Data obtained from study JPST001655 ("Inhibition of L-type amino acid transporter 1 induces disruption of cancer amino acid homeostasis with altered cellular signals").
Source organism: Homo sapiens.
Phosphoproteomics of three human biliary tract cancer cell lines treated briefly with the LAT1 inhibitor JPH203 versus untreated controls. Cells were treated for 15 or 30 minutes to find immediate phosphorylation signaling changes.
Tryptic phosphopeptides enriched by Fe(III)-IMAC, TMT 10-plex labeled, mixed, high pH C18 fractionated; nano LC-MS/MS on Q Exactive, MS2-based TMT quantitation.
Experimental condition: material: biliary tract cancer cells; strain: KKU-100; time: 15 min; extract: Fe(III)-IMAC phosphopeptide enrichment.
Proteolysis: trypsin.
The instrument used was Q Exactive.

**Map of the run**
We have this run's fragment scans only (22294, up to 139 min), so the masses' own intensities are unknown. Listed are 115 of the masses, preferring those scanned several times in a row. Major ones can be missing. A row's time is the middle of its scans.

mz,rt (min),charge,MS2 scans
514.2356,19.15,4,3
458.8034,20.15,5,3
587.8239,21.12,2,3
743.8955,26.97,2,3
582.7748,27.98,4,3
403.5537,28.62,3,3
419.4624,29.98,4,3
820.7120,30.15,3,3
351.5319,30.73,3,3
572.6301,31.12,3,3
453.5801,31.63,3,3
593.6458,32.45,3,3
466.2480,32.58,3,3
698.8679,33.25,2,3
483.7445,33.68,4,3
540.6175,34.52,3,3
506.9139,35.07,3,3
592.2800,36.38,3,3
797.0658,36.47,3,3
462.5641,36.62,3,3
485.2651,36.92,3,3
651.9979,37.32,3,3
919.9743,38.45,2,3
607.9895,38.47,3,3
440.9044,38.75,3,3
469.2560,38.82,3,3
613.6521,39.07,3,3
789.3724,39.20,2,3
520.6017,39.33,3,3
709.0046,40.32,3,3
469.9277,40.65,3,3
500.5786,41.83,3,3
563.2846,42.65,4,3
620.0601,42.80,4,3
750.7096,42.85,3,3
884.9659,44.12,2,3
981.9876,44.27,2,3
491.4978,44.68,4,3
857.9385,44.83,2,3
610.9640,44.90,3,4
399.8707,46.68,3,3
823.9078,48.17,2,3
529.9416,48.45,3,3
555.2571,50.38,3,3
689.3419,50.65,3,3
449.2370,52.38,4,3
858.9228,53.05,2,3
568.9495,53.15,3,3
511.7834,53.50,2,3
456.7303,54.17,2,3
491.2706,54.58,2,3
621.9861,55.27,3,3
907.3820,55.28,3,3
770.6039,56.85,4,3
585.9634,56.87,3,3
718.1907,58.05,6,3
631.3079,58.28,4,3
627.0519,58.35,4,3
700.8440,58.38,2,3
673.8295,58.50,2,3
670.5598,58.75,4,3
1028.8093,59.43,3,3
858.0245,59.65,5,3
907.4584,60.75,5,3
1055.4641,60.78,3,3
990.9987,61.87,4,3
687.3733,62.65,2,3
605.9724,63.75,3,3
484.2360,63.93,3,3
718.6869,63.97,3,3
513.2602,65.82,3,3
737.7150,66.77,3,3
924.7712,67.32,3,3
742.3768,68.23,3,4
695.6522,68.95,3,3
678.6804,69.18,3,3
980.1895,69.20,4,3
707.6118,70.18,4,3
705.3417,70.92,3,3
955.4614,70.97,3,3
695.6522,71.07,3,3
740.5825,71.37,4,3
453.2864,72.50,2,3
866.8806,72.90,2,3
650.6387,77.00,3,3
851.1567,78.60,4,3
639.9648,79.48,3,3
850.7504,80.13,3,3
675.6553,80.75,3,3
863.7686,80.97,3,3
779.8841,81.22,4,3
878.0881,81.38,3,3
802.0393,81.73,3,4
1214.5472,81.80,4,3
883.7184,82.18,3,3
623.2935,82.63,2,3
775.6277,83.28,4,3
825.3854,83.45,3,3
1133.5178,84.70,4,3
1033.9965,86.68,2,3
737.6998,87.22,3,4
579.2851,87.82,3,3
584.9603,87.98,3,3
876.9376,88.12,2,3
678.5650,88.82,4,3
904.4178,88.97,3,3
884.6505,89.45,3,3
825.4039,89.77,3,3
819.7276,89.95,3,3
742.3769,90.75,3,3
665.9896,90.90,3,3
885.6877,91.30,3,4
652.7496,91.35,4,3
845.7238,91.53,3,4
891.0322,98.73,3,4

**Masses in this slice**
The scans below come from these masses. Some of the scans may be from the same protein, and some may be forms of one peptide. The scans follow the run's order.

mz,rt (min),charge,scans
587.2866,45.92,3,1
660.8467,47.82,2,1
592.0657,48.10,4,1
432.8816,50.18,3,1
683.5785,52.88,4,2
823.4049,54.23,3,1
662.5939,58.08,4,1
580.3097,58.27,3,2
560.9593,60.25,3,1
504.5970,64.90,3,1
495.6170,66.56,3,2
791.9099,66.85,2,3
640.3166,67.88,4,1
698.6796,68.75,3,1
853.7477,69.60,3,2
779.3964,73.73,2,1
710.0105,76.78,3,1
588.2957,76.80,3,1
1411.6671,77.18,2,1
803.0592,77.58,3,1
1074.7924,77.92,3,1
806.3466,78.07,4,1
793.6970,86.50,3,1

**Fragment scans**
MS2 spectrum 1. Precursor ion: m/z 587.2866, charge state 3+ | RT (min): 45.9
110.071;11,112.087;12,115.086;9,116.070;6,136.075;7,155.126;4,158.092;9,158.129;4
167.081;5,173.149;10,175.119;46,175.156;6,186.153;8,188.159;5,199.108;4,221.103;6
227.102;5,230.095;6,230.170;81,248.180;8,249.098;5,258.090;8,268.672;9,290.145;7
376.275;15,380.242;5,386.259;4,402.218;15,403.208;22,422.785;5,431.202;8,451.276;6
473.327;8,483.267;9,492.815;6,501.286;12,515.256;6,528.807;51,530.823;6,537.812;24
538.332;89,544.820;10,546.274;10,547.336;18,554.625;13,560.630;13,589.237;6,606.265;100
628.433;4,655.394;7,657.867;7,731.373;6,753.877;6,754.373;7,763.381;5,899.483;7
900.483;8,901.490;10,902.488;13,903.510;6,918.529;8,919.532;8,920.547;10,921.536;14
Fragment assignments: 175.119 -> y1+, 606.265 -> y5+, 402.218 -> b2+, 380.242 -> b3++, 158.092 -> y1-NH3+, 589.237 -> y5-NH3+, 528.807 -> b6-H3PO4++, 554.625 -> p-H3PO4+++, 112.087 -> imm. R-NH3, 230.170 -> tag ion
Best hit: [+229.1629]-GDK[+229.1629]LS[+79.9663]DPC[+57.0215]SSR, highly likely
Source protein: NK-tumor recognition protein (NKTR, P30414)

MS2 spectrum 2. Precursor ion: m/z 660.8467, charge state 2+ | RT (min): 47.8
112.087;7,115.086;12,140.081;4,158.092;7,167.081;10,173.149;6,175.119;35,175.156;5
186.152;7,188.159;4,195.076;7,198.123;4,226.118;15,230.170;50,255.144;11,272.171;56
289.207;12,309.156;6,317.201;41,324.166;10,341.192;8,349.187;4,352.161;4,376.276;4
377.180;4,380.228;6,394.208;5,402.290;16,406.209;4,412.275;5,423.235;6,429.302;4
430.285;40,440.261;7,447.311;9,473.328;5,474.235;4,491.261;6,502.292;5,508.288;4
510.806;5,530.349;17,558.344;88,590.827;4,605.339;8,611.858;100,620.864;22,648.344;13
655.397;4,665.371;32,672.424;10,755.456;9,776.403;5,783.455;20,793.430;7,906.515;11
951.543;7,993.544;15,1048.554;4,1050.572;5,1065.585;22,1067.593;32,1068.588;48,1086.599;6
Fragment assignments: 175.119 -> y1+, 272.171 -> y2+, 317.201 -> b1+, 430.285 -> b2+, 558.344 -> b3+, 655.397 -> b4+, 783.455 -> b5+, 158.092 -> y1-NH3+, 255.144 -> y2-NH3+, 341.192 -> y3-H3PO4+, 440.261 -> y4-H3PO4+, 665.371 -> y6-H3PO4+, 793.430 -> y7-H3PO4+, 906.515 -> y8-H3PO4+, 412.275 -> b2-H2O+, 951.543 -> b7-H3PO4+, 289.207 -> a1+, 402.290 -> a2+, 530.349 -> a3+, 755.456 -> a5+, 611.858 -> p-H3PO4++, 198.123 -> int QP-CO, 226.118 -> int QP, 112.087 -> imm. R-NH3, 230.170 -> tag ion
Best hit: [+229.1629]-SIQPQVS[+79.9663]PR, almost certain
Source protein: Growth factor receptor-bound protein 10 (GRB10, Q13322)

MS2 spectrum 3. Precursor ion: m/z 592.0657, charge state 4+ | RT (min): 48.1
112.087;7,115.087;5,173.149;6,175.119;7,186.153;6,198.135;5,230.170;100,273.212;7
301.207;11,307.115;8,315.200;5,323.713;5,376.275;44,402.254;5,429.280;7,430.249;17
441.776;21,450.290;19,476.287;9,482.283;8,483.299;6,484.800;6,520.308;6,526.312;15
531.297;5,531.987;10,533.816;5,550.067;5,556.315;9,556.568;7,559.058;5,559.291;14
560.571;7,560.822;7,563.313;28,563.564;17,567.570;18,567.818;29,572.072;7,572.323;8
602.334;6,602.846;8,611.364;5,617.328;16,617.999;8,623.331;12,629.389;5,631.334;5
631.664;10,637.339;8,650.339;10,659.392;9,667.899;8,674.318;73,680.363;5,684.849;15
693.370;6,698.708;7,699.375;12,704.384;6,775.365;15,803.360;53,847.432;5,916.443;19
Fragment assignments: -
Best hit: unidentified

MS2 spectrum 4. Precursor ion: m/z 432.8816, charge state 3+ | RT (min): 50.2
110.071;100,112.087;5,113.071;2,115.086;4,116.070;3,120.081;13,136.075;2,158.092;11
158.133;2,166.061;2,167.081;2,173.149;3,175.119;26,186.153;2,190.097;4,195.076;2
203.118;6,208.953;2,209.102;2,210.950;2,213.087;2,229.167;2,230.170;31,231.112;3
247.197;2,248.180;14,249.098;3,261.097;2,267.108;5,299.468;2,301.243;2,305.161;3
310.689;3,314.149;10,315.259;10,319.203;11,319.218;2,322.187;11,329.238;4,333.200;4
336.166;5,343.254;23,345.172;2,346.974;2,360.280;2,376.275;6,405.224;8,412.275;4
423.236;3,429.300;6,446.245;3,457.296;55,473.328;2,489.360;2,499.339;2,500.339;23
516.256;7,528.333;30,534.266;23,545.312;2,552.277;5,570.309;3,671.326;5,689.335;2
Fragment assignments: 175.119 -> y1+, 322.187 -> y2+, 343.254 -> b1+, 457.296 -> b2+, 528.333 -> b3+, 333.200 -> b4++, 158.092 -> y1-NH3+, 305.161 -> y2-NH3+, 405.224 -> y3-H3PO4+, 203.118 -> y3-H3PO4++, 534.266 -> y4-H3PO4+, 671.326 -> y5-H3PO4+, 336.166 -> y5-H3PO4++, 315.259 -> a1+, 429.300 -> a2+, 500.339 -> a3+, 209.102 -> int AH, 249.098 -> int HE-H2O, 267.108 -> int HE, 110.071 -> imm. H, 112.087 -> imm. R-NH3, 120.081 -> imm. F, 230.170 -> tag ion
Best hit: [+229.1629]-LNAHET[+79.9663]FR, almost certain
Source protein: Integrin beta-8 (ITGB8, P26012)

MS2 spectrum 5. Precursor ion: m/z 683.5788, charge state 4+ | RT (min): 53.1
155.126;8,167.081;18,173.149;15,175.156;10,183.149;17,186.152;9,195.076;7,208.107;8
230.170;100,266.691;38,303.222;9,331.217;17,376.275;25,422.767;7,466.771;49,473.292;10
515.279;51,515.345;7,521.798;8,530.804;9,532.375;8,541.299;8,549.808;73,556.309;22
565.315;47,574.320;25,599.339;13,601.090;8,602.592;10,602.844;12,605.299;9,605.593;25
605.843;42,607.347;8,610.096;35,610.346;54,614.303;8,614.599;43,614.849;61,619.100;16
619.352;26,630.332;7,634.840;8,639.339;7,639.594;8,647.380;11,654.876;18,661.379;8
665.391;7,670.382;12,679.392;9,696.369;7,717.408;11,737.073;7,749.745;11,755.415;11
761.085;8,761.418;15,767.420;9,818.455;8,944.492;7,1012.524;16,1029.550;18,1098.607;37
Fragment assignments: 376.275 -> y1+, 532.375 -> y2+, 266.691 -> y2++, 466.771 -> y6++, 331.217 -> b1+, 515.345 -> y2-NH3+, 717.408 -> y4-NH3+, 818.455 -> y5-NH3+, 1098.607 -> y8-H3PO4+, 549.808 -> y8-H3PO4++, 654.876 -> y10-H3PO4++, 422.767 -> b4-H3PO4++, 530.804 -> b6-H3PO4++, 614.303 -> b7-H3PO4++, 303.222 -> a1+, 230.170 -> tag ion
Best hit: [+229.1629]-TS[+79.9663]SK[+229.1629]ESS[+79.9663]PIPS[+79.9663]PTSDRK[+229.1629], less likely; [+229.1629]-TSS[+79.9663]K[+229.1629]ESS[+79.9663]PIPS[+79.9663]PTSDRK[+229.1629], less likely
Source protein: Spectrin beta chain, non-erythrocytic 1 (SPTBN1, Q01082), if the peptide is right

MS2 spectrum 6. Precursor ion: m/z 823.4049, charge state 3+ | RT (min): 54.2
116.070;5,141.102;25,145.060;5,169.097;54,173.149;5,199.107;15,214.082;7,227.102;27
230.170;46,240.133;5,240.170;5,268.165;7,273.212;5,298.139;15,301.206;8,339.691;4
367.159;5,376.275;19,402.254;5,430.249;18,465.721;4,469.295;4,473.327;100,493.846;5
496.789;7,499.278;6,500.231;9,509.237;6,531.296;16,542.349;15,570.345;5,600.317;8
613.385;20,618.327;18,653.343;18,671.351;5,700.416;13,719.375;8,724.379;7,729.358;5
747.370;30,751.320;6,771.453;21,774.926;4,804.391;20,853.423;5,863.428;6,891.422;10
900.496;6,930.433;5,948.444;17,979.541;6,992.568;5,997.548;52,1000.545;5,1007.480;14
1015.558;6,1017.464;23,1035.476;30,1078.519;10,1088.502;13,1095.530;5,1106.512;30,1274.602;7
Fragment assignments: 376.275 -> y1+, 473.327 -> y2+, 1095.530 -> y8+, 301.206 -> b1+, 430.249 -> b2+, 531.296 -> b3+, 618.327 -> b4+, 747.370 -> b5+, 804.391 -> b6+, 891.422 -> b7+, 948.444 -> b8+, 1035.476 -> b9+, 1106.512 -> b10+, 1274.602 -> b12+, 542.349 -> y3-H3PO4+, 613.385 -> y4-H3PO4+, 700.416 -> y5-H3PO4+, 771.453 -> y6-H3PO4+, 900.496 -> y7-H3PO4+, 997.548 -> y8-H3PO4+, 499.278 -> y8-H3PO4++, 600.317 -> b4-H2O+, 729.358 -> b5-H2O+, 930.433 -> b8-H2O+, 1017.464 -> b9-H2O+, 1088.502 -> b10-H2O+, 273.212 -> a1+, 402.254 -> a2+, 719.375 -> a5+, 863.428 -> a7+, 1007.480 -> a9+, 1078.519 -> a10+, 141.102 -> int AP-CO, 145.060 -> int GS, 169.097 -> int AP, 199.107 -> int PE-CO, 227.102 -> int PE, 240.133 -> int APA, 268.165 -> int PAV, 298.139 -> int PEA, 230.170 -> tag ion
Best hit: [+229.1629]-AETSEGSGSAPAVPEASAS[+79.9663]PK[+229.1629], almost certain
Source protein: Methyl-CpG-binding protein 2 (MECP2, P51608)

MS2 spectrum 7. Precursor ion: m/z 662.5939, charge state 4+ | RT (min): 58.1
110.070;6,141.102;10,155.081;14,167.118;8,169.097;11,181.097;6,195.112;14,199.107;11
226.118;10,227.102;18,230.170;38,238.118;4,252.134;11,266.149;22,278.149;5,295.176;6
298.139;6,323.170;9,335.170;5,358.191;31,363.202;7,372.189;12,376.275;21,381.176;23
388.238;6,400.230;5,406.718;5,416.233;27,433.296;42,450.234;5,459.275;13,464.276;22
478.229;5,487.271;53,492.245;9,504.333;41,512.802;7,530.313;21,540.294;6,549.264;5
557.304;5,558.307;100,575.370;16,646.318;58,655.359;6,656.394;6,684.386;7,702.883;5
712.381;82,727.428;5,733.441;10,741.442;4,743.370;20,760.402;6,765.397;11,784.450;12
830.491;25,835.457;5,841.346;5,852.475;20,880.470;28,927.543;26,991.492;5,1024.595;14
Fragment assignments: 376.275 -> y1+, 433.296 -> y2+, 504.333 -> y3+, 575.370 -> y4+, 733.441 -> y6+, 830.491 -> y7+, 927.543 -> y8+, 464.276 -> y8++, 1024.595 -> y9+, 512.802 -> y9++, 416.233 -> b2+, 487.271 -> b3+, 558.307 -> b4+, 655.359 -> b5+, 712.381 -> b6+, 880.470 -> b8+, 702.883 -> y13-H3PO4++, 835.457 -> y16-H3PO4++, 540.294 -> b4-H2O+, 388.238 -> a2+, 459.275 -> a3+, 530.313 -> a4+, 684.386 -> a6+, 852.475 -> a8+, 141.102 -> int AP-CO, 155.081 -> int PG, 167.118 -> int PP-CO, 169.097 -> int AP, 195.112 -> int PP, 199.107 -> int PE-CO, 226.118 -> int APG, 227.102 -> int PE, 252.134 -> int PGP, 266.149 -> int PAP, 298.139 -> int APE, 323.170 -> int APGP, 363.202 -> int PAPP, 450.234 -> int PPPAS, 492.245 -> int PPAPE, 230.170 -> tag ion
Best hit: [+229.1629]-GEAAPGPAPPAPEAT[+79.9663]PPPASAAGK[+229.1629], almost certain
Source protein: Ribosome biogenesis protein SLX9 homolog (SLX9, Q9NSI2)

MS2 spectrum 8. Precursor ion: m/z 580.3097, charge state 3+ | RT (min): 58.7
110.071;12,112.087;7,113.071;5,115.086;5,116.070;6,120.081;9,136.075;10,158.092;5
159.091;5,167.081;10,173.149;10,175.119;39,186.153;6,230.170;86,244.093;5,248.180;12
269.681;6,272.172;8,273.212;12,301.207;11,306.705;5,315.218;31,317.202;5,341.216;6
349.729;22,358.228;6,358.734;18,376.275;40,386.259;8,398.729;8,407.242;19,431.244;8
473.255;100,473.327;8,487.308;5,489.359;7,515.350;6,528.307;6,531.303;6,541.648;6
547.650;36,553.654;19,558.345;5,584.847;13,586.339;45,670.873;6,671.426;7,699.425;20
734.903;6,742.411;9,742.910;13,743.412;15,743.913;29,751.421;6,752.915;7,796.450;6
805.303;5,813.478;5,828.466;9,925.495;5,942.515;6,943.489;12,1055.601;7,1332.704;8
Fragment assignments: 175.119 -> y1+, 315.218 -> y3++, 301.207 -> b1+, 358.228 -> b2+, 473.255 -> b3+, 586.339 -> b4+, 699.425 -> b5+, 828.466 -> b6+, 943.489 -> b7+, 158.092 -> y1-NH3+, 515.350 -> y2-NH3+, 306.705 -> y3-NH3++, 349.729 -> y4-H3PO4++, 813.478 -> y5-H3PO4+, 407.242 -> y5-H3PO4++, 942.515 -> y6-H3PO4+, 1055.601 -> y7-H3PO4+, 528.307 -> y7-H3PO4++, 584.847 -> y8-H3PO4++, 670.873 -> y10-H3PO4++, 273.212 -> a1+, 558.345 -> a4+, 671.426 -> a5+, 547.650 -> p-H3PO4+++, 112.087 -> imm. R-NH3, 230.170 -> tag ion
Best hit: [+229.1629]-AGDLLEDS[+79.9663]PK[+229.1629]R, almost certain
Source protein: Hepatoma-derived growth factor (HDGF, P51858)

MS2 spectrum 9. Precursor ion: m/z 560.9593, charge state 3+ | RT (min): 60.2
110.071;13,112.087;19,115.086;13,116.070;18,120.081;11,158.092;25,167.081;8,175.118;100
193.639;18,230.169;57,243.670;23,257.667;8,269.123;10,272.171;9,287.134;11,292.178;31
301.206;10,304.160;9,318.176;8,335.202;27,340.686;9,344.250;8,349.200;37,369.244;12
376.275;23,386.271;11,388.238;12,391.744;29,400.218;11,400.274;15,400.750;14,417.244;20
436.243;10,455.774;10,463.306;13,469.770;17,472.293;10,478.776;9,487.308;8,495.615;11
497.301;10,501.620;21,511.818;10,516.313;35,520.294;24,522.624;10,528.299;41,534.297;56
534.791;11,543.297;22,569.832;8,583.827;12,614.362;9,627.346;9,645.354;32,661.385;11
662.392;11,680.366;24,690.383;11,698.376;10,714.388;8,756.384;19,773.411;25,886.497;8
Fragment assignments: 175.118 -> y1+, 304.160 -> y2+, 417.244 -> y3+, 516.313 -> y4+, 645.354 -> y5+, 773.411 -> y6+, 886.497 -> y7+, 386.271 -> b1+, 193.639 -> b1++, 257.667 -> b2++, 158.092 -> y1-NH3+, 287.134 -> y2-NH3+, 400.218 -> y3-NH3+, 627.346 -> y5-H2O+, 756.384 -> y6-NH3+, 497.301 -> b2-NH3+, 292.178 -> b3-H3PO4++, 349.200 -> b4-H3PO4++, 469.770 -> b6-H3PO4++, 534.297 -> b7-H3PO4++, 583.827 -> b8-H3PO4++, 528.299 -> p-H3PO4+++, 112.087 -> imm. R-NH3, 230.169 -> tag ion
Best hit: [+229.1629]-RQS[+79.9663]NLQEVLER, almost certain
Source protein: Centriole and centriolar satellite protein OFD1 (OFD1, O75665)

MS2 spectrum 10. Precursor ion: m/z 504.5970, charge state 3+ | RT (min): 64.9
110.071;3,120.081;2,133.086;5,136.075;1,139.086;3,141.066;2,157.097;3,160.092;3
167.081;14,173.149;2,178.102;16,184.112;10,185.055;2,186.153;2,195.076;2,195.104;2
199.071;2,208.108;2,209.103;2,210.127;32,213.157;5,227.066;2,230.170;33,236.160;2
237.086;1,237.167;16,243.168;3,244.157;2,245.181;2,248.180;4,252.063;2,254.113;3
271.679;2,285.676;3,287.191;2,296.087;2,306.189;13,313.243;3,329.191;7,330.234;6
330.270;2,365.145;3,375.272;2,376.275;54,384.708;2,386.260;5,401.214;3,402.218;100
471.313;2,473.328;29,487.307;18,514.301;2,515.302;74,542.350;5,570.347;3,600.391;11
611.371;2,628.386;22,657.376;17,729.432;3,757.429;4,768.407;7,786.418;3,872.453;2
Fragment assignments: 376.275 -> y1+, 473.328 -> y2+, 237.167 -> y2++, 287.191 -> b1+, 402.218 -> b2+, 515.302 -> b3+, 628.386 -> b4+, 757.429 -> b5+, 872.453 -> b6+, 542.350 -> y3-H3PO4+, 271.679 -> y3-H3PO4++, 657.376 -> y4-H3PO4+, 329.191 -> y4-H3PO4++, 786.418 -> y5-H3PO4+, 487.307 -> a3+, 600.391 -> a4+, 729.432 -> a5+, 230.170 -> tag ion
Best hit: [+229.1629]-GDLLEDS[+79.9663]PK[+229.1629], almost certain
Source protein: Hepatoma-derived growth factor (HDGF, P51858)

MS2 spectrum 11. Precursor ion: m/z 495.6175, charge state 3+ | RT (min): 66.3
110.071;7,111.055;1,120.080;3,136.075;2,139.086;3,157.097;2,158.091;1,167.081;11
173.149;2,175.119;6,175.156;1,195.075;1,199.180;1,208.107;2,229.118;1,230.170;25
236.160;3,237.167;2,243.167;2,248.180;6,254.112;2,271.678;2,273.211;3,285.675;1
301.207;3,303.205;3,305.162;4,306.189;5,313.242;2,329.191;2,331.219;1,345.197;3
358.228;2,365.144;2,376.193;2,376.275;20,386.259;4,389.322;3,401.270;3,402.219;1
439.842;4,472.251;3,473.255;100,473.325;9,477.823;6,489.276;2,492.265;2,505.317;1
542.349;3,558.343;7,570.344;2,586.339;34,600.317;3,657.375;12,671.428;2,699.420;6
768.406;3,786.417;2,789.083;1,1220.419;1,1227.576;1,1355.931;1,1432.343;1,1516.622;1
Relative to scan 10, this peptide measures about 26.94 Da lighter. Shared peaks include scan 10's y1+, y2+ and y2++.
Fragment assignments: 376.275 -> y1+, 473.325 -> y2+, 237.167 -> y2++, 542.349 -> y3+, 271.678 -> y3++, 657.375 -> y4+, 329.191 -> y4++, 786.417 -> y5+, 301.207 -> b1+, 358.228 -> b2+, 473.255 -> b3+, 586.339 -> b4+, 699.420 -> b5+, 768.406 -> y5-H2O+, 273.211 -> a1+, 558.343 -> a4+, 671.428 -> a5+, 139.086 -> int S[-18.0106]P-CO, 167.081 -> int S[-18.0106]P, 229.118 -> int DL, 230.170 -> tag ion
Best hit: [+229.1629]-AGDLLEDS[-18.0106]PK[+229.1629], highly likely
Source protein: Hepatoma-derived growth factor (HDGF, P51858)

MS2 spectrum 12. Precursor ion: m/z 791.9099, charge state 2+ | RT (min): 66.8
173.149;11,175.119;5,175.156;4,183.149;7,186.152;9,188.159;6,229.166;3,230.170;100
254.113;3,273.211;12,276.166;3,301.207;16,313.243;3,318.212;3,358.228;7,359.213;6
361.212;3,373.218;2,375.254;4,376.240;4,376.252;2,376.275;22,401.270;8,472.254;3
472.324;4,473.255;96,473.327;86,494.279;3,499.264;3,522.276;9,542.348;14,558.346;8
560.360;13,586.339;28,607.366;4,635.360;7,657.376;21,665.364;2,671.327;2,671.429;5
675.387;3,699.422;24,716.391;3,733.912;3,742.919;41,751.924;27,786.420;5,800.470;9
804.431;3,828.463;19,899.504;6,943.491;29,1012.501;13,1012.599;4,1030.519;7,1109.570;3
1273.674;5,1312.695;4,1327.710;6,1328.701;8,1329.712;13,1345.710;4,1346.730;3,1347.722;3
Against scan 10, this peptide measures about 71.04 Da heavier. Shared peaks include that scan's y1+ and y2+. Moved by the same mass: scan 10's b1+ to 358.228 (b2+ here), b2+ to 473.255 (b3+ here), b3+ to 586.339 (b4+ here), b4+ to 699.422 (b5+ here), b5+ to 828.463 (b6+ here).
Fragment assignments: 376.275 -> y1+, 473.327 -> y2+, 301.207 -> b1+, 358.228 -> b2+, 473.255 -> b3+, 586.339 -> b4+, 699.422 -> b5+, 828.463 -> b6+, 943.491 -> b7+, 542.348 -> y3-H3PO4+, 657.376 -> y4-H3PO4+, 786.420 -> y5-H3PO4+, 899.504 -> y6-H3PO4+, 1109.570 -> b9-H3PO4+, 273.211 -> a1+, 558.346 -> a4+, 671.429 -> a5+, 800.470 -> a6+, 742.919 -> p-H3PO4++, 230.170 -> tag ion
Best hit: [+229.1629]-AGDLLEDS[+79.9663]PK[+229.1629], almost certain
Source protein: Hepatoma-derived growth factor (HDGF, P51858)

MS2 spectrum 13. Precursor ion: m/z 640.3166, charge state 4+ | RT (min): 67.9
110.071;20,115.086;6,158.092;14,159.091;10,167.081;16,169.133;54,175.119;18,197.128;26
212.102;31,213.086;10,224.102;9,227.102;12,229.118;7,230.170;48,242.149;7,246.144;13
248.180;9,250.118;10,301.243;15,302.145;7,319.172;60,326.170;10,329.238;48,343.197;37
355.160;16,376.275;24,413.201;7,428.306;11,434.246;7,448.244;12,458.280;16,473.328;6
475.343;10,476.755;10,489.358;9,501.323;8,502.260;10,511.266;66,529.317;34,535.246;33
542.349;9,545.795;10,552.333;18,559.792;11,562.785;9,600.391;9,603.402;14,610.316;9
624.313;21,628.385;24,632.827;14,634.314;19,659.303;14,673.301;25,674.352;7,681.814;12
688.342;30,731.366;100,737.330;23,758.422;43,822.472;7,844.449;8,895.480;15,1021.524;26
Fragment assignments: 175.119 -> y1+, 319.172 -> y3+, 535.246 -> y5+, 634.314 -> y6+, 731.366 -> y7+, 844.449 -> y8+, 329.238 -> b1+, 428.306 -> b2+, 542.349 -> b3+, 758.422 -> b5+, 895.480 -> b6+, 448.244 -> b6++, 476.755 -> b7++, 673.301 -> b10++, 737.330 -> b11++, 158.092 -> y1-NH3+, 302.145 -> y3-NH3+, 1021.524 -> b8-H3PO4+, 511.266 -> b8-H3PO4++, 559.792 -> b9-H3PO4++, 624.313 -> b10-H3PO4++, 688.342 -> b11-H3PO4++, 301.243 -> a1+, 169.133 -> int PV-CO, 197.128 -> int PV, 227.102 -> int PE, 242.149 -> int QL, 355.160 -> int PEQ, 413.201 -> int PVTD, 110.071 -> imm. H, 230.170 -> tag ion
Best hit: [+229.1629]-VVNTDHGS[+79.9663]PEQLQIPVTDSGR, almost certain
Source protein: Splicing regulator SDE2 (SDE2, Q6IQ49)

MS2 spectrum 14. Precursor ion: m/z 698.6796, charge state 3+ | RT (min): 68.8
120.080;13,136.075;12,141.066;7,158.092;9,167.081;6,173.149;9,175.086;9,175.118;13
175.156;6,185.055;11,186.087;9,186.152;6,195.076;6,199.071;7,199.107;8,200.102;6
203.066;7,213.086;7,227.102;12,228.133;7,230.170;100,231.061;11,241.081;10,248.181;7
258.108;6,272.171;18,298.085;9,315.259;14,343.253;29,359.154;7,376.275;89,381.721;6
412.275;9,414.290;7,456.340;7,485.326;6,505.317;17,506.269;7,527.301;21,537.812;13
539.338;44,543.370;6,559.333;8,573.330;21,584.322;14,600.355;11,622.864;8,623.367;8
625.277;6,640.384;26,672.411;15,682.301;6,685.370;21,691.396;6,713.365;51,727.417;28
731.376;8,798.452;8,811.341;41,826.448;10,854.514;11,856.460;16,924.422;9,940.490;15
Fragment assignments: 376.275 -> y1+, 539.338 -> y2+, 640.384 -> y3+, 727.417 -> y4+, 856.460 -> y5+, 343.253 -> b1+, 625.277 -> b3+, 682.301 -> b4+, 811.341 -> b5+, 924.422 -> b6+, 412.275 -> b2-H3PO4+, 527.301 -> b3-H3PO4+, 584.322 -> b4-H3PO4+, 713.365 -> b5-H3PO4+, 826.448 -> b6-H3PO4+, 940.490 -> b7-H3PO4+, 315.259 -> a1+, 158.092 -> int NA-CO, 186.087 -> int NA, 200.102 -> int AQ, 228.133 -> int IN, 258.108 -> int QE, 136.075 -> imm. Y, 230.170 -> tag ion
Best hit: [+229.1629]-LS[+79.9663]DGEINAQESTYK[+229.1629] with an M+1 precursor, almost certain
Source protein: Glutamine and serine-rich protein 1 (QSER1, Q2KHR3)

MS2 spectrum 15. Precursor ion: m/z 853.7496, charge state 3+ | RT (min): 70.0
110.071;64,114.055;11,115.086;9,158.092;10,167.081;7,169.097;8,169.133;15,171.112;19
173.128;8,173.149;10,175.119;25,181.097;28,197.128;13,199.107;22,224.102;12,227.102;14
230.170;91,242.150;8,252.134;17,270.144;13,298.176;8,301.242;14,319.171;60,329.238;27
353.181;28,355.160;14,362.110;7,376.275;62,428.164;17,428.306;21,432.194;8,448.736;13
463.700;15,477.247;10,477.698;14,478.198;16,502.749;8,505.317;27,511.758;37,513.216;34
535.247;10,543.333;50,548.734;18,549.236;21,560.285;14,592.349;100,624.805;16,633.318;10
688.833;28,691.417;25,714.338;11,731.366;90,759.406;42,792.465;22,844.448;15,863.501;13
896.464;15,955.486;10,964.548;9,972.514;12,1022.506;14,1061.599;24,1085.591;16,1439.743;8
Against scan 13, this peptide measures about 0.99 Da heavier. Shared peaks include that scan's b1+, b2+, y1+, y3+, y5+, y7+ and y8+. Moved by the same mass: scan 13's b3+ to 543.333.
Fragment assignments: 175.119 -> y1+, 319.171 -> y3+, 535.247 -> y5+, 731.366 -> y7+, 844.448 -> y8+, 972.514 -> y9+, 1085.591 -> y10+, 1439.743 -> y13+, 329.238 -> b1+, 428.306 -> b2+, 543.333 -> b3+, 158.092 -> y1-NH3+, 714.338 -> y7-NH3+, 955.486 -> y9-NH3+, 1022.506 -> b8-H3PO4+, 511.758 -> b8-H3PO4++, 560.285 -> b9-H3PO4++, 624.805 -> b10-H3PO4++, 688.833 -> b11-H3PO4++, 301.242 -> a1+, 298.176 -> int PVT, 355.160 -> int PEQ, 110.071 -> imm. H, 230.170 -> tag ion
Best hit: [+229.1629]-VVN[+0.9840]T[+79.9663]DHGSPEQLQIPVTDSGR, highly likely
Source protein: Splicing regulator SDE2 (SDE2, Q6IQ49)

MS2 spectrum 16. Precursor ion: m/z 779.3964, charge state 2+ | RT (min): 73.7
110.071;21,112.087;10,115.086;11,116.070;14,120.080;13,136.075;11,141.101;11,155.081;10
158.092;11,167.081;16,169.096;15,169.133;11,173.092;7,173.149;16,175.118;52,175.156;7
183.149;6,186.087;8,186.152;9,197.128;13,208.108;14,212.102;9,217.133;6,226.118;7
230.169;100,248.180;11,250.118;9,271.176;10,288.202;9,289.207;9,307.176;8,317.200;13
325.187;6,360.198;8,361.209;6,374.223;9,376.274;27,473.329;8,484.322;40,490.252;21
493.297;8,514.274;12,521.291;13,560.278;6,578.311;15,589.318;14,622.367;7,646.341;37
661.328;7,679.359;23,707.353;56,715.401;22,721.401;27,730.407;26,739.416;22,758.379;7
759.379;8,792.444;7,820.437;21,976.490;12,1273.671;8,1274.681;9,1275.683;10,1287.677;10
Fragment assignments: 175.118 -> y1+, 288.202 -> y2+, 484.322 -> y4+, 317.200 -> b1+, 374.223 -> b2+, 521.291 -> b3+, 578.311 -> b4+, 707.353 -> b5+, 820.437 -> b6+, 158.092 -> y1-NH3+, 271.176 -> y2-NH3+, 976.490 -> b8-H3PO4+, 289.207 -> a1+, 493.297 -> a3+, 679.359 -> a5+, 792.444 -> a6+, 730.407 -> p-H3PO4++, 112.087 -> imm. R-NH3, 120.080 -> imm. F, 230.169 -> tag ion
Best hit: [+229.1629]-SGFGEISS[+79.9663]PVIR, highly likely; [+229.1629]-SGFGEIS[+79.9663]SPVIR, less likely
Source protein: Nuclear pore complex protein Nup107 (NUP107, P57740)

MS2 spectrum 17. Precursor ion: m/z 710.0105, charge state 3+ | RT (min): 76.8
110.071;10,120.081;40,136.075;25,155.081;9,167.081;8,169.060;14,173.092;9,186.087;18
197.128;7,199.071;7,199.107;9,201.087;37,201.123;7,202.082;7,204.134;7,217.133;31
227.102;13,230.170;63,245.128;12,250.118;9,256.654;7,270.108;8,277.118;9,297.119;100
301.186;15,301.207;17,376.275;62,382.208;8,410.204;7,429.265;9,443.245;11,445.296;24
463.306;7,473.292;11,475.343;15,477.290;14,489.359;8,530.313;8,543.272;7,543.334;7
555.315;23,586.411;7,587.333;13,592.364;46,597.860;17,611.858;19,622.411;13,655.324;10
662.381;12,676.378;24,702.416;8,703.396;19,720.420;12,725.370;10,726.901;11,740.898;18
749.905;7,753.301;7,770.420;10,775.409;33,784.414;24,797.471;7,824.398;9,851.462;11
Fragment assignments: 301.207 -> b1+, 429.265 -> b2+, 530.313 -> b3+, 587.333 -> b4+, 797.471 -> b6+, 477.290 -> b7++, 725.370 -> b11++, 201.087 -> y2-H2O+, 555.315 -> b9-H3PO4++, 611.858 -> b10-H3PO4++, 676.378 -> b11-H3PO4++, 740.898 -> b12-H3PO4++, 784.414 -> b13-H3PO4++, 824.398 -> b13-H2O++, 120.081 -> imm. F, 230.170 -> tag ion
Best hit: [+229.1629]-AQTGPLRSS[+79.9663]LEESPFEA, more likely than not; [+229.1629]-AQTGPLRS[+79.9663]SLEESPFEA, less likely
Source protein: Magnesium-dependent phosphatase 1 (MDP1, Q86V88)

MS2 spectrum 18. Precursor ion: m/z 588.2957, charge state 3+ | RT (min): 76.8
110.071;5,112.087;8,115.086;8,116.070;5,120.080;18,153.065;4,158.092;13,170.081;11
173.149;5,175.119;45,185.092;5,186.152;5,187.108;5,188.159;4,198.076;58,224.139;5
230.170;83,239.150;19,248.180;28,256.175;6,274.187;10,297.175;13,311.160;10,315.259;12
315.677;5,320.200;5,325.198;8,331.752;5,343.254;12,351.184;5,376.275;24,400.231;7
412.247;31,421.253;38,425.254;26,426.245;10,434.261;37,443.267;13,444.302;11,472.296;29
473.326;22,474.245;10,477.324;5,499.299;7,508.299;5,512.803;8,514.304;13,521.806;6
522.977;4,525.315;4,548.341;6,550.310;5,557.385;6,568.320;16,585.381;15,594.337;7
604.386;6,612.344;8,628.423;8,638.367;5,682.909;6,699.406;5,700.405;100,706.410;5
Fragment assignments: 175.119 -> y1+, 274.187 -> y2+, 343.254 -> b1+, 472.296 -> b2+, 585.381 -> b3+, 700.405 -> b4+, 158.092 -> y1-NH3+, 256.175 -> y2-H2O+, 512.803 -> b7-H3PO4++, 315.259 -> a1+, 444.302 -> a2+, 557.385 -> a3+, 112.087 -> imm. R-NH3, 230.170 -> tag ion
Best hit: [+229.1629]-LELDVRS[+79.9663]VTS[+79.9663]VR, about even; [+229.1629]-LELDVRS[+79.9663]VT[+79.9663]SVR, less likely; [+229.1629]-LELDVRSVT[+79.9663]S[+79.9663]VR, less likely
Source protein: Ribosome biogenesis protein SLX9 homolog (SLX9, Q9NSI2)

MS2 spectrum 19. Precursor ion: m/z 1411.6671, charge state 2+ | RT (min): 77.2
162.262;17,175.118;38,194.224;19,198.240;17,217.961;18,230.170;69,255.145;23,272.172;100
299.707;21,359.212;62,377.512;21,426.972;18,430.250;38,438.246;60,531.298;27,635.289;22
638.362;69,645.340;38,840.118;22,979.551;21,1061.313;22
Fragment assignments: 175.118 -> y1+, 272.172 -> y2+, 359.212 -> b1+, 430.250 -> b2+, 531.298 -> b3+, 645.340 -> b4+, 255.145 -> y2-NH3+, 438.246 -> y4-H3PO4+, 638.362 -> y6-H3PO4+, 979.551 -> y9-H3PO4+, 230.170 -> tag ion
Best hit: [+229.1629]-EATNTTSEPSAPSQDLLDLSPS[+79.9663]PR, highly likely
Source protein: TOM1-like protein 1 (TOM1L1, O75674)

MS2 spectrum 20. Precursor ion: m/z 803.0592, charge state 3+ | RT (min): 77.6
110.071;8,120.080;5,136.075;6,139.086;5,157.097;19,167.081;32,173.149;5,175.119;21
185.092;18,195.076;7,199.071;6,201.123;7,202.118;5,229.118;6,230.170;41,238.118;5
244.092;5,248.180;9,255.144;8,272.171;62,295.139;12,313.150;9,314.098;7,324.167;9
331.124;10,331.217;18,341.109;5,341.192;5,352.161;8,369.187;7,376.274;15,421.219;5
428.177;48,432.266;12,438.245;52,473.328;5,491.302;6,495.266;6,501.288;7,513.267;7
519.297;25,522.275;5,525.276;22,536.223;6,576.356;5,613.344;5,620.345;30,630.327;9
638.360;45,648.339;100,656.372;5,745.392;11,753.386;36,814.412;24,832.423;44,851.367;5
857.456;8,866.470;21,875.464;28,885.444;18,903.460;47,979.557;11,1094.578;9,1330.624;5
Fragment assignments: 175.119 -> y1+, 272.171 -> y2+, 536.223 -> y4+, 851.367 -> y7+, 331.217 -> b1+, 432.266 -> b2+, 519.297 -> b3+, 648.339 -> b4+, 745.392 -> b5+, 832.423 -> b6+, 903.460 -> b7+, 1330.624 -> b11+, 255.144 -> y2-NH3+, 341.192 -> y3-H3PO4+, 438.245 -> y4-H3PO4+, 525.276 -> y5-H3PO4+, 638.360 -> y6-H3PO4+, 753.386 -> y7-H3PO4+, 866.470 -> y8-H3PO4+, 979.557 -> y9-H3PO4+, 1094.578 -> y10-H3PO4+, 501.288 -> b3-H2O+, 630.327 -> b4-H2O+, 814.412 -> b6-H2O+, 885.444 -> b7-H2O+, 491.302 -> a3+, 620.345 -> a4+, 875.464 -> a7+, 157.097 -> int PS-CO, 167.081 -> int PS-H2O, 185.092 -> int PS, 201.123 -> int LS, 229.118 -> int DL, 244.092 -> int QD, 295.139 -> int PSQ-H2O, 313.150 -> int PSQ, 331.124 -> int SQD, 428.177 -> int PSQD, 230.170 -> tag ion
Best hit: [+229.1629]-TTSEPSAPSQDLLDLSPS[+79.9663]PR, almost certain
Source protein: TOM1-like protein 1 (TOM1L1, O75674)

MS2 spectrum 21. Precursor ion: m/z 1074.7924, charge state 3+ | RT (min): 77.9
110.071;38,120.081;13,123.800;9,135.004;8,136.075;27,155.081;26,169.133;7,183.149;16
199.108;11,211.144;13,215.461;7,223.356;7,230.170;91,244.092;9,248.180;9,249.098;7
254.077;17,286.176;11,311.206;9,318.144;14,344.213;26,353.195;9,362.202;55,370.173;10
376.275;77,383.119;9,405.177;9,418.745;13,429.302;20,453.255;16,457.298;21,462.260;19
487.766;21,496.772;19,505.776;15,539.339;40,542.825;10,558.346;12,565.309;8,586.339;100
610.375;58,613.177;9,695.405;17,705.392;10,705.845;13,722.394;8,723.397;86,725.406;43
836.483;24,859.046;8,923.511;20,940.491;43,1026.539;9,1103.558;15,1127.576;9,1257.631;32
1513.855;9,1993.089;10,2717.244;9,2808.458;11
Fragment assignments: 376.275 -> y1+, 539.339 -> y2+, 610.375 -> y3+, 725.406 -> y4+, 940.491 -> y6+, 1103.558 -> y7+, 1257.631 -> y9+, 344.213 -> b1+, 457.298 -> b2+, 586.339 -> b3+, 723.397 -> b4+, 362.202 -> b4++, 836.483 -> b5+, 418.745 -> b5++, 923.511 -> b6+, 462.260 -> b6++, 705.392 -> b4-H2O+, 353.195 -> b4-H2O++, 453.255 -> b6-H2O++, 496.772 -> b7-H3PO4++, 429.302 -> a2+, 558.346 -> a3+, 695.405 -> a4+, 155.081 -> int PG, 244.092 -> int QD, 318.144 -> int PGY, 405.177 -> int PGYS, 110.071 -> imm. H, 120.081 -> imm. F, 136.075 -> imm. Y, 230.170 -> tag ion
Best hit: [+229.1629]-NLEHLSS[+79.9663]FSS[+79.9663]DEDDPGYSQDAYK[+229.1629], less likely; [+229.1629]-NLEHLSS[+79.9663]FS[+79.9663]SDEDDPGYSQDAYK[+229.1629], less likely; [+229.1629]-NLEHLSSFS[+79.9663]S[+79.9663]DEDDPGYSQDAYK[+229.1629], less likely
Source protein: Glutamine and serine-rich protein 1 (QSER1, Q2KHR3)

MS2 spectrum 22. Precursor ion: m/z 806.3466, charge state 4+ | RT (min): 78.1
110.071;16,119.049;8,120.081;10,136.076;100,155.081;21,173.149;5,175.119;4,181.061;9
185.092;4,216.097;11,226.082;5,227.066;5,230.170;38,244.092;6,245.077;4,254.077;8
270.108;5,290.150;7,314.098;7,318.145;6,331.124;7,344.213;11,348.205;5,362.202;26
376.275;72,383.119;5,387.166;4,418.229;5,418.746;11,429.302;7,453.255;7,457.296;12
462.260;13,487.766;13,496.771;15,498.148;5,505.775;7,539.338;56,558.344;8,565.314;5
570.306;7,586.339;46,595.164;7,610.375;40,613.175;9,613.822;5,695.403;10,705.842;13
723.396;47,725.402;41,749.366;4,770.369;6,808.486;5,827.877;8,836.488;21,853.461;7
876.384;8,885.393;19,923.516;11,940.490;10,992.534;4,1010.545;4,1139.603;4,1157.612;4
Fragment assignments: 376.275 -> y1+, 539.338 -> y2+, 610.375 -> y3+, 725.402 -> y4+, 853.461 -> y5+, 940.490 -> y6+, 344.213 -> b1+, 457.296 -> b2+, 586.339 -> b3+, 723.396 -> b4+, 362.202 -> b4++, 836.488 -> b5+, 418.746 -> b5++, 923.516 -> b6+, 462.260 -> b6++, 1010.545 -> b7+, 505.775 -> b7++, 1157.612 -> b8+, 418.229 -> y5-H2O++, 453.255 -> b6-H2O++, 992.534 -> b7-H2O+, 496.771 -> b7-H2O++, 1139.603 -> b8-H2O+, 570.306 -> b8-H2O++, 613.822 -> b9-H3PO4++, 429.302 -> a2+, 558.344 -> a3+, 695.403 -> a4+, 808.486 -> a5+, 155.081 -> int PG, 216.097 -> int SQ, 227.066 -> int DE-H2O, 244.092 -> int QD, 245.077 -> int DE, 270.108 -> int DPG, 318.145 -> int PGY, 331.124 -> int SQD, 110.071 -> imm. H, 120.081 -> imm. F, 136.076 -> imm. Y, 230.170 -> tag ion
Best hit: [+229.1629]-NLEHLSSFS[+79.9663]S[+79.9663]DEDDPGYSQDAYK[+229.1629], less likely; [+229.1629]-NLEHLSS[+79.9663]FSS[+79.9663]DEDDPGYSQDAYK[+229.1629], less likely; [+229.1629]-NLEHLSSFS[+79.9663]SDEDDPGY[+79.9663]SQDAYK[+229.1629], less likely; [+229.1629]-NLEHLSS[+79.9663]FSSDEDDPGY[+79.9663]SQDAYK[+229.1629], less likely
Source protein: Glutamine and serine-rich protein 1 (QSER1, Q2KHR3)

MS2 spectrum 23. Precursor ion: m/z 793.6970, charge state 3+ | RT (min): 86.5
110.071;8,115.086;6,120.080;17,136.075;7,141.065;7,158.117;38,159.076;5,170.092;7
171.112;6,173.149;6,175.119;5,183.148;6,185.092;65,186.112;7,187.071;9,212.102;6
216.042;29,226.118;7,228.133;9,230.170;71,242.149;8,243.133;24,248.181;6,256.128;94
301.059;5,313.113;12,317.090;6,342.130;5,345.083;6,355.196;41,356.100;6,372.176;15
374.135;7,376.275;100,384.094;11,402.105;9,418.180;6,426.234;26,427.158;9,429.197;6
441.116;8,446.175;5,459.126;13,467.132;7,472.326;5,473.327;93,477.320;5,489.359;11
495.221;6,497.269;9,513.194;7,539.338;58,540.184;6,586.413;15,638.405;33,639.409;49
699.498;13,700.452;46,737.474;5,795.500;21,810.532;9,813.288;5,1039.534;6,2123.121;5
Fragment assignments: -
Best hit: no reliable match

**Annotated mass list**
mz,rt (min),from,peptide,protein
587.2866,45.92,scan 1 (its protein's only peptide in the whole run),[+229.1629]-GDK[+229.1629]LS[+79.9663]DPC[+57.0215]SSR,NKTR (rests on one peptide)
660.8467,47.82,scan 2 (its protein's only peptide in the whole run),[+229.1629]-SIQPQVS[+79.9663]PR,GRB10 (rests on one peptide)
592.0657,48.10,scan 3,unknown,-
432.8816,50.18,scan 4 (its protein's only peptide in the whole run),[+229.1629]-LNAHET[+79.9663]FR,ITGB8 (rests on one peptide)
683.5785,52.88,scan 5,[+229.1629]-TS[+79.9663]SK[+229.1629]ESS[+79.9663]PIPS[+79.9663]PTSDRK[+229.1629] (only a guess),"SPTBN1, if the peptide is right"
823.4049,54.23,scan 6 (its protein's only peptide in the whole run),[+229.1629]-AETSEGSGSAPAVPEASAS[+79.9663]PK[+229.1629],MECP2 (rests on one peptide)
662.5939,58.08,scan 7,[+229.1629]-GEAAPGPAPPAPEAT[+79.9663]PPPASAAGK[+229.1629],SLX9
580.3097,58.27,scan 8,[+229.1629]-AGDLLEDS[+79.9663]PK[+229.1629]R,HDGF
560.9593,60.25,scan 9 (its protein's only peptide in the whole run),[+229.1629]-RQS[+79.9663]NLQEVLER,OFD1 (rests on one peptide)
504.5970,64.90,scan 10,[+229.1629]-GDLLEDS[+79.9663]PK[+229.1629],HDGF
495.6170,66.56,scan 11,[+229.1629]-AGDLLEDS[-18.0106]PK[+229.1629],HDGF
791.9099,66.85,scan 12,[+229.1629]-AGDLLEDS[+79.9663]PK[+229.1629],HDGF
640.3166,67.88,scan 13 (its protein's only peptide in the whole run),[+229.1629]-VVNTDHGS[+79.9663]PEQLQIPVTDSGR,SDE2 (rests on one peptide)
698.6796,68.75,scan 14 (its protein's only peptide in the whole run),[+229.1629]-LS[+79.9663]DGEINAQESTYK[+229.1629] with an M+1 precursor,QSER1 (rests on one peptide)
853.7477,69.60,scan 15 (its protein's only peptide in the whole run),[+229.1629]-VVN[+0.9840]T[+79.9663]DHGSPEQLQIPVTDSGR,SDE2 (rests on one peptide)
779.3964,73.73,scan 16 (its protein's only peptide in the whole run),[+229.1629]-SGFGEISS[+79.9663]PVIR (site uncertain),NUP107 (rests on one peptide)
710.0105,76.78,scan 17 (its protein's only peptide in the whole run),[+229.1629]-AQTGPLRSS[+79.9663]LEESPFEA (site uncertain),MDP1 (rests on one peptide)
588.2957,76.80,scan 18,[+229.1629]-LELDVRS[+79.9663]VTS[+79.9663]VR (site uncertain),SLX9
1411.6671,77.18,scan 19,[+229.1629]-EATNTTSEPSAPSQDLLDLSPS[+79.9663]PR,TOM1L1
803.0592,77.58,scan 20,[+229.1629]-TTSEPSAPSQDLLDLSPS[+79.9663]PR,TOM1L1
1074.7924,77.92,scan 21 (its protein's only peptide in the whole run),[+229.1629]-NLEHLSS[+79.9663]FSS[+79.9663]DEDDPGYSQDAYK[+229.1629] (site uncertain),QSER1 (rests on one peptide)
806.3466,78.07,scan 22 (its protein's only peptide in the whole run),[+229.1629]-NLEHLSSFS[+79.9663]S[+79.9663]DEDDPGYSQDAYK[+229.1629] (site uncertain),QSER1 (rests on one peptide)
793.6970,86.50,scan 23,unknown,-

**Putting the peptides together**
- Scans 7 and 18: 2 peptides of Ribosome biogenesis protein SLX9 homolog (SLX9, Q9NSI2). These scans cover residues 20-43 and 67-78 of its 230 residues.
- Scans 8, 10, 11 and 12: 3 peptides of Hepatoma-derived growth factor (HDGF, P51858). These scans cover residues 158-168 of its 240 residues.
- Scans 14, 21 and 22: 2 peptides of Glutamine and serine-rich protein 1 (QSER1, Q2KHR3). These scans cover residues 585-598 and 1222-1244 of its 1735 residues.
- Scans 19 and 20: 2 peptides of TOM1-like protein 1 (TOM1L1, O75674). These scans cover residues 302-325 of its 476 residues.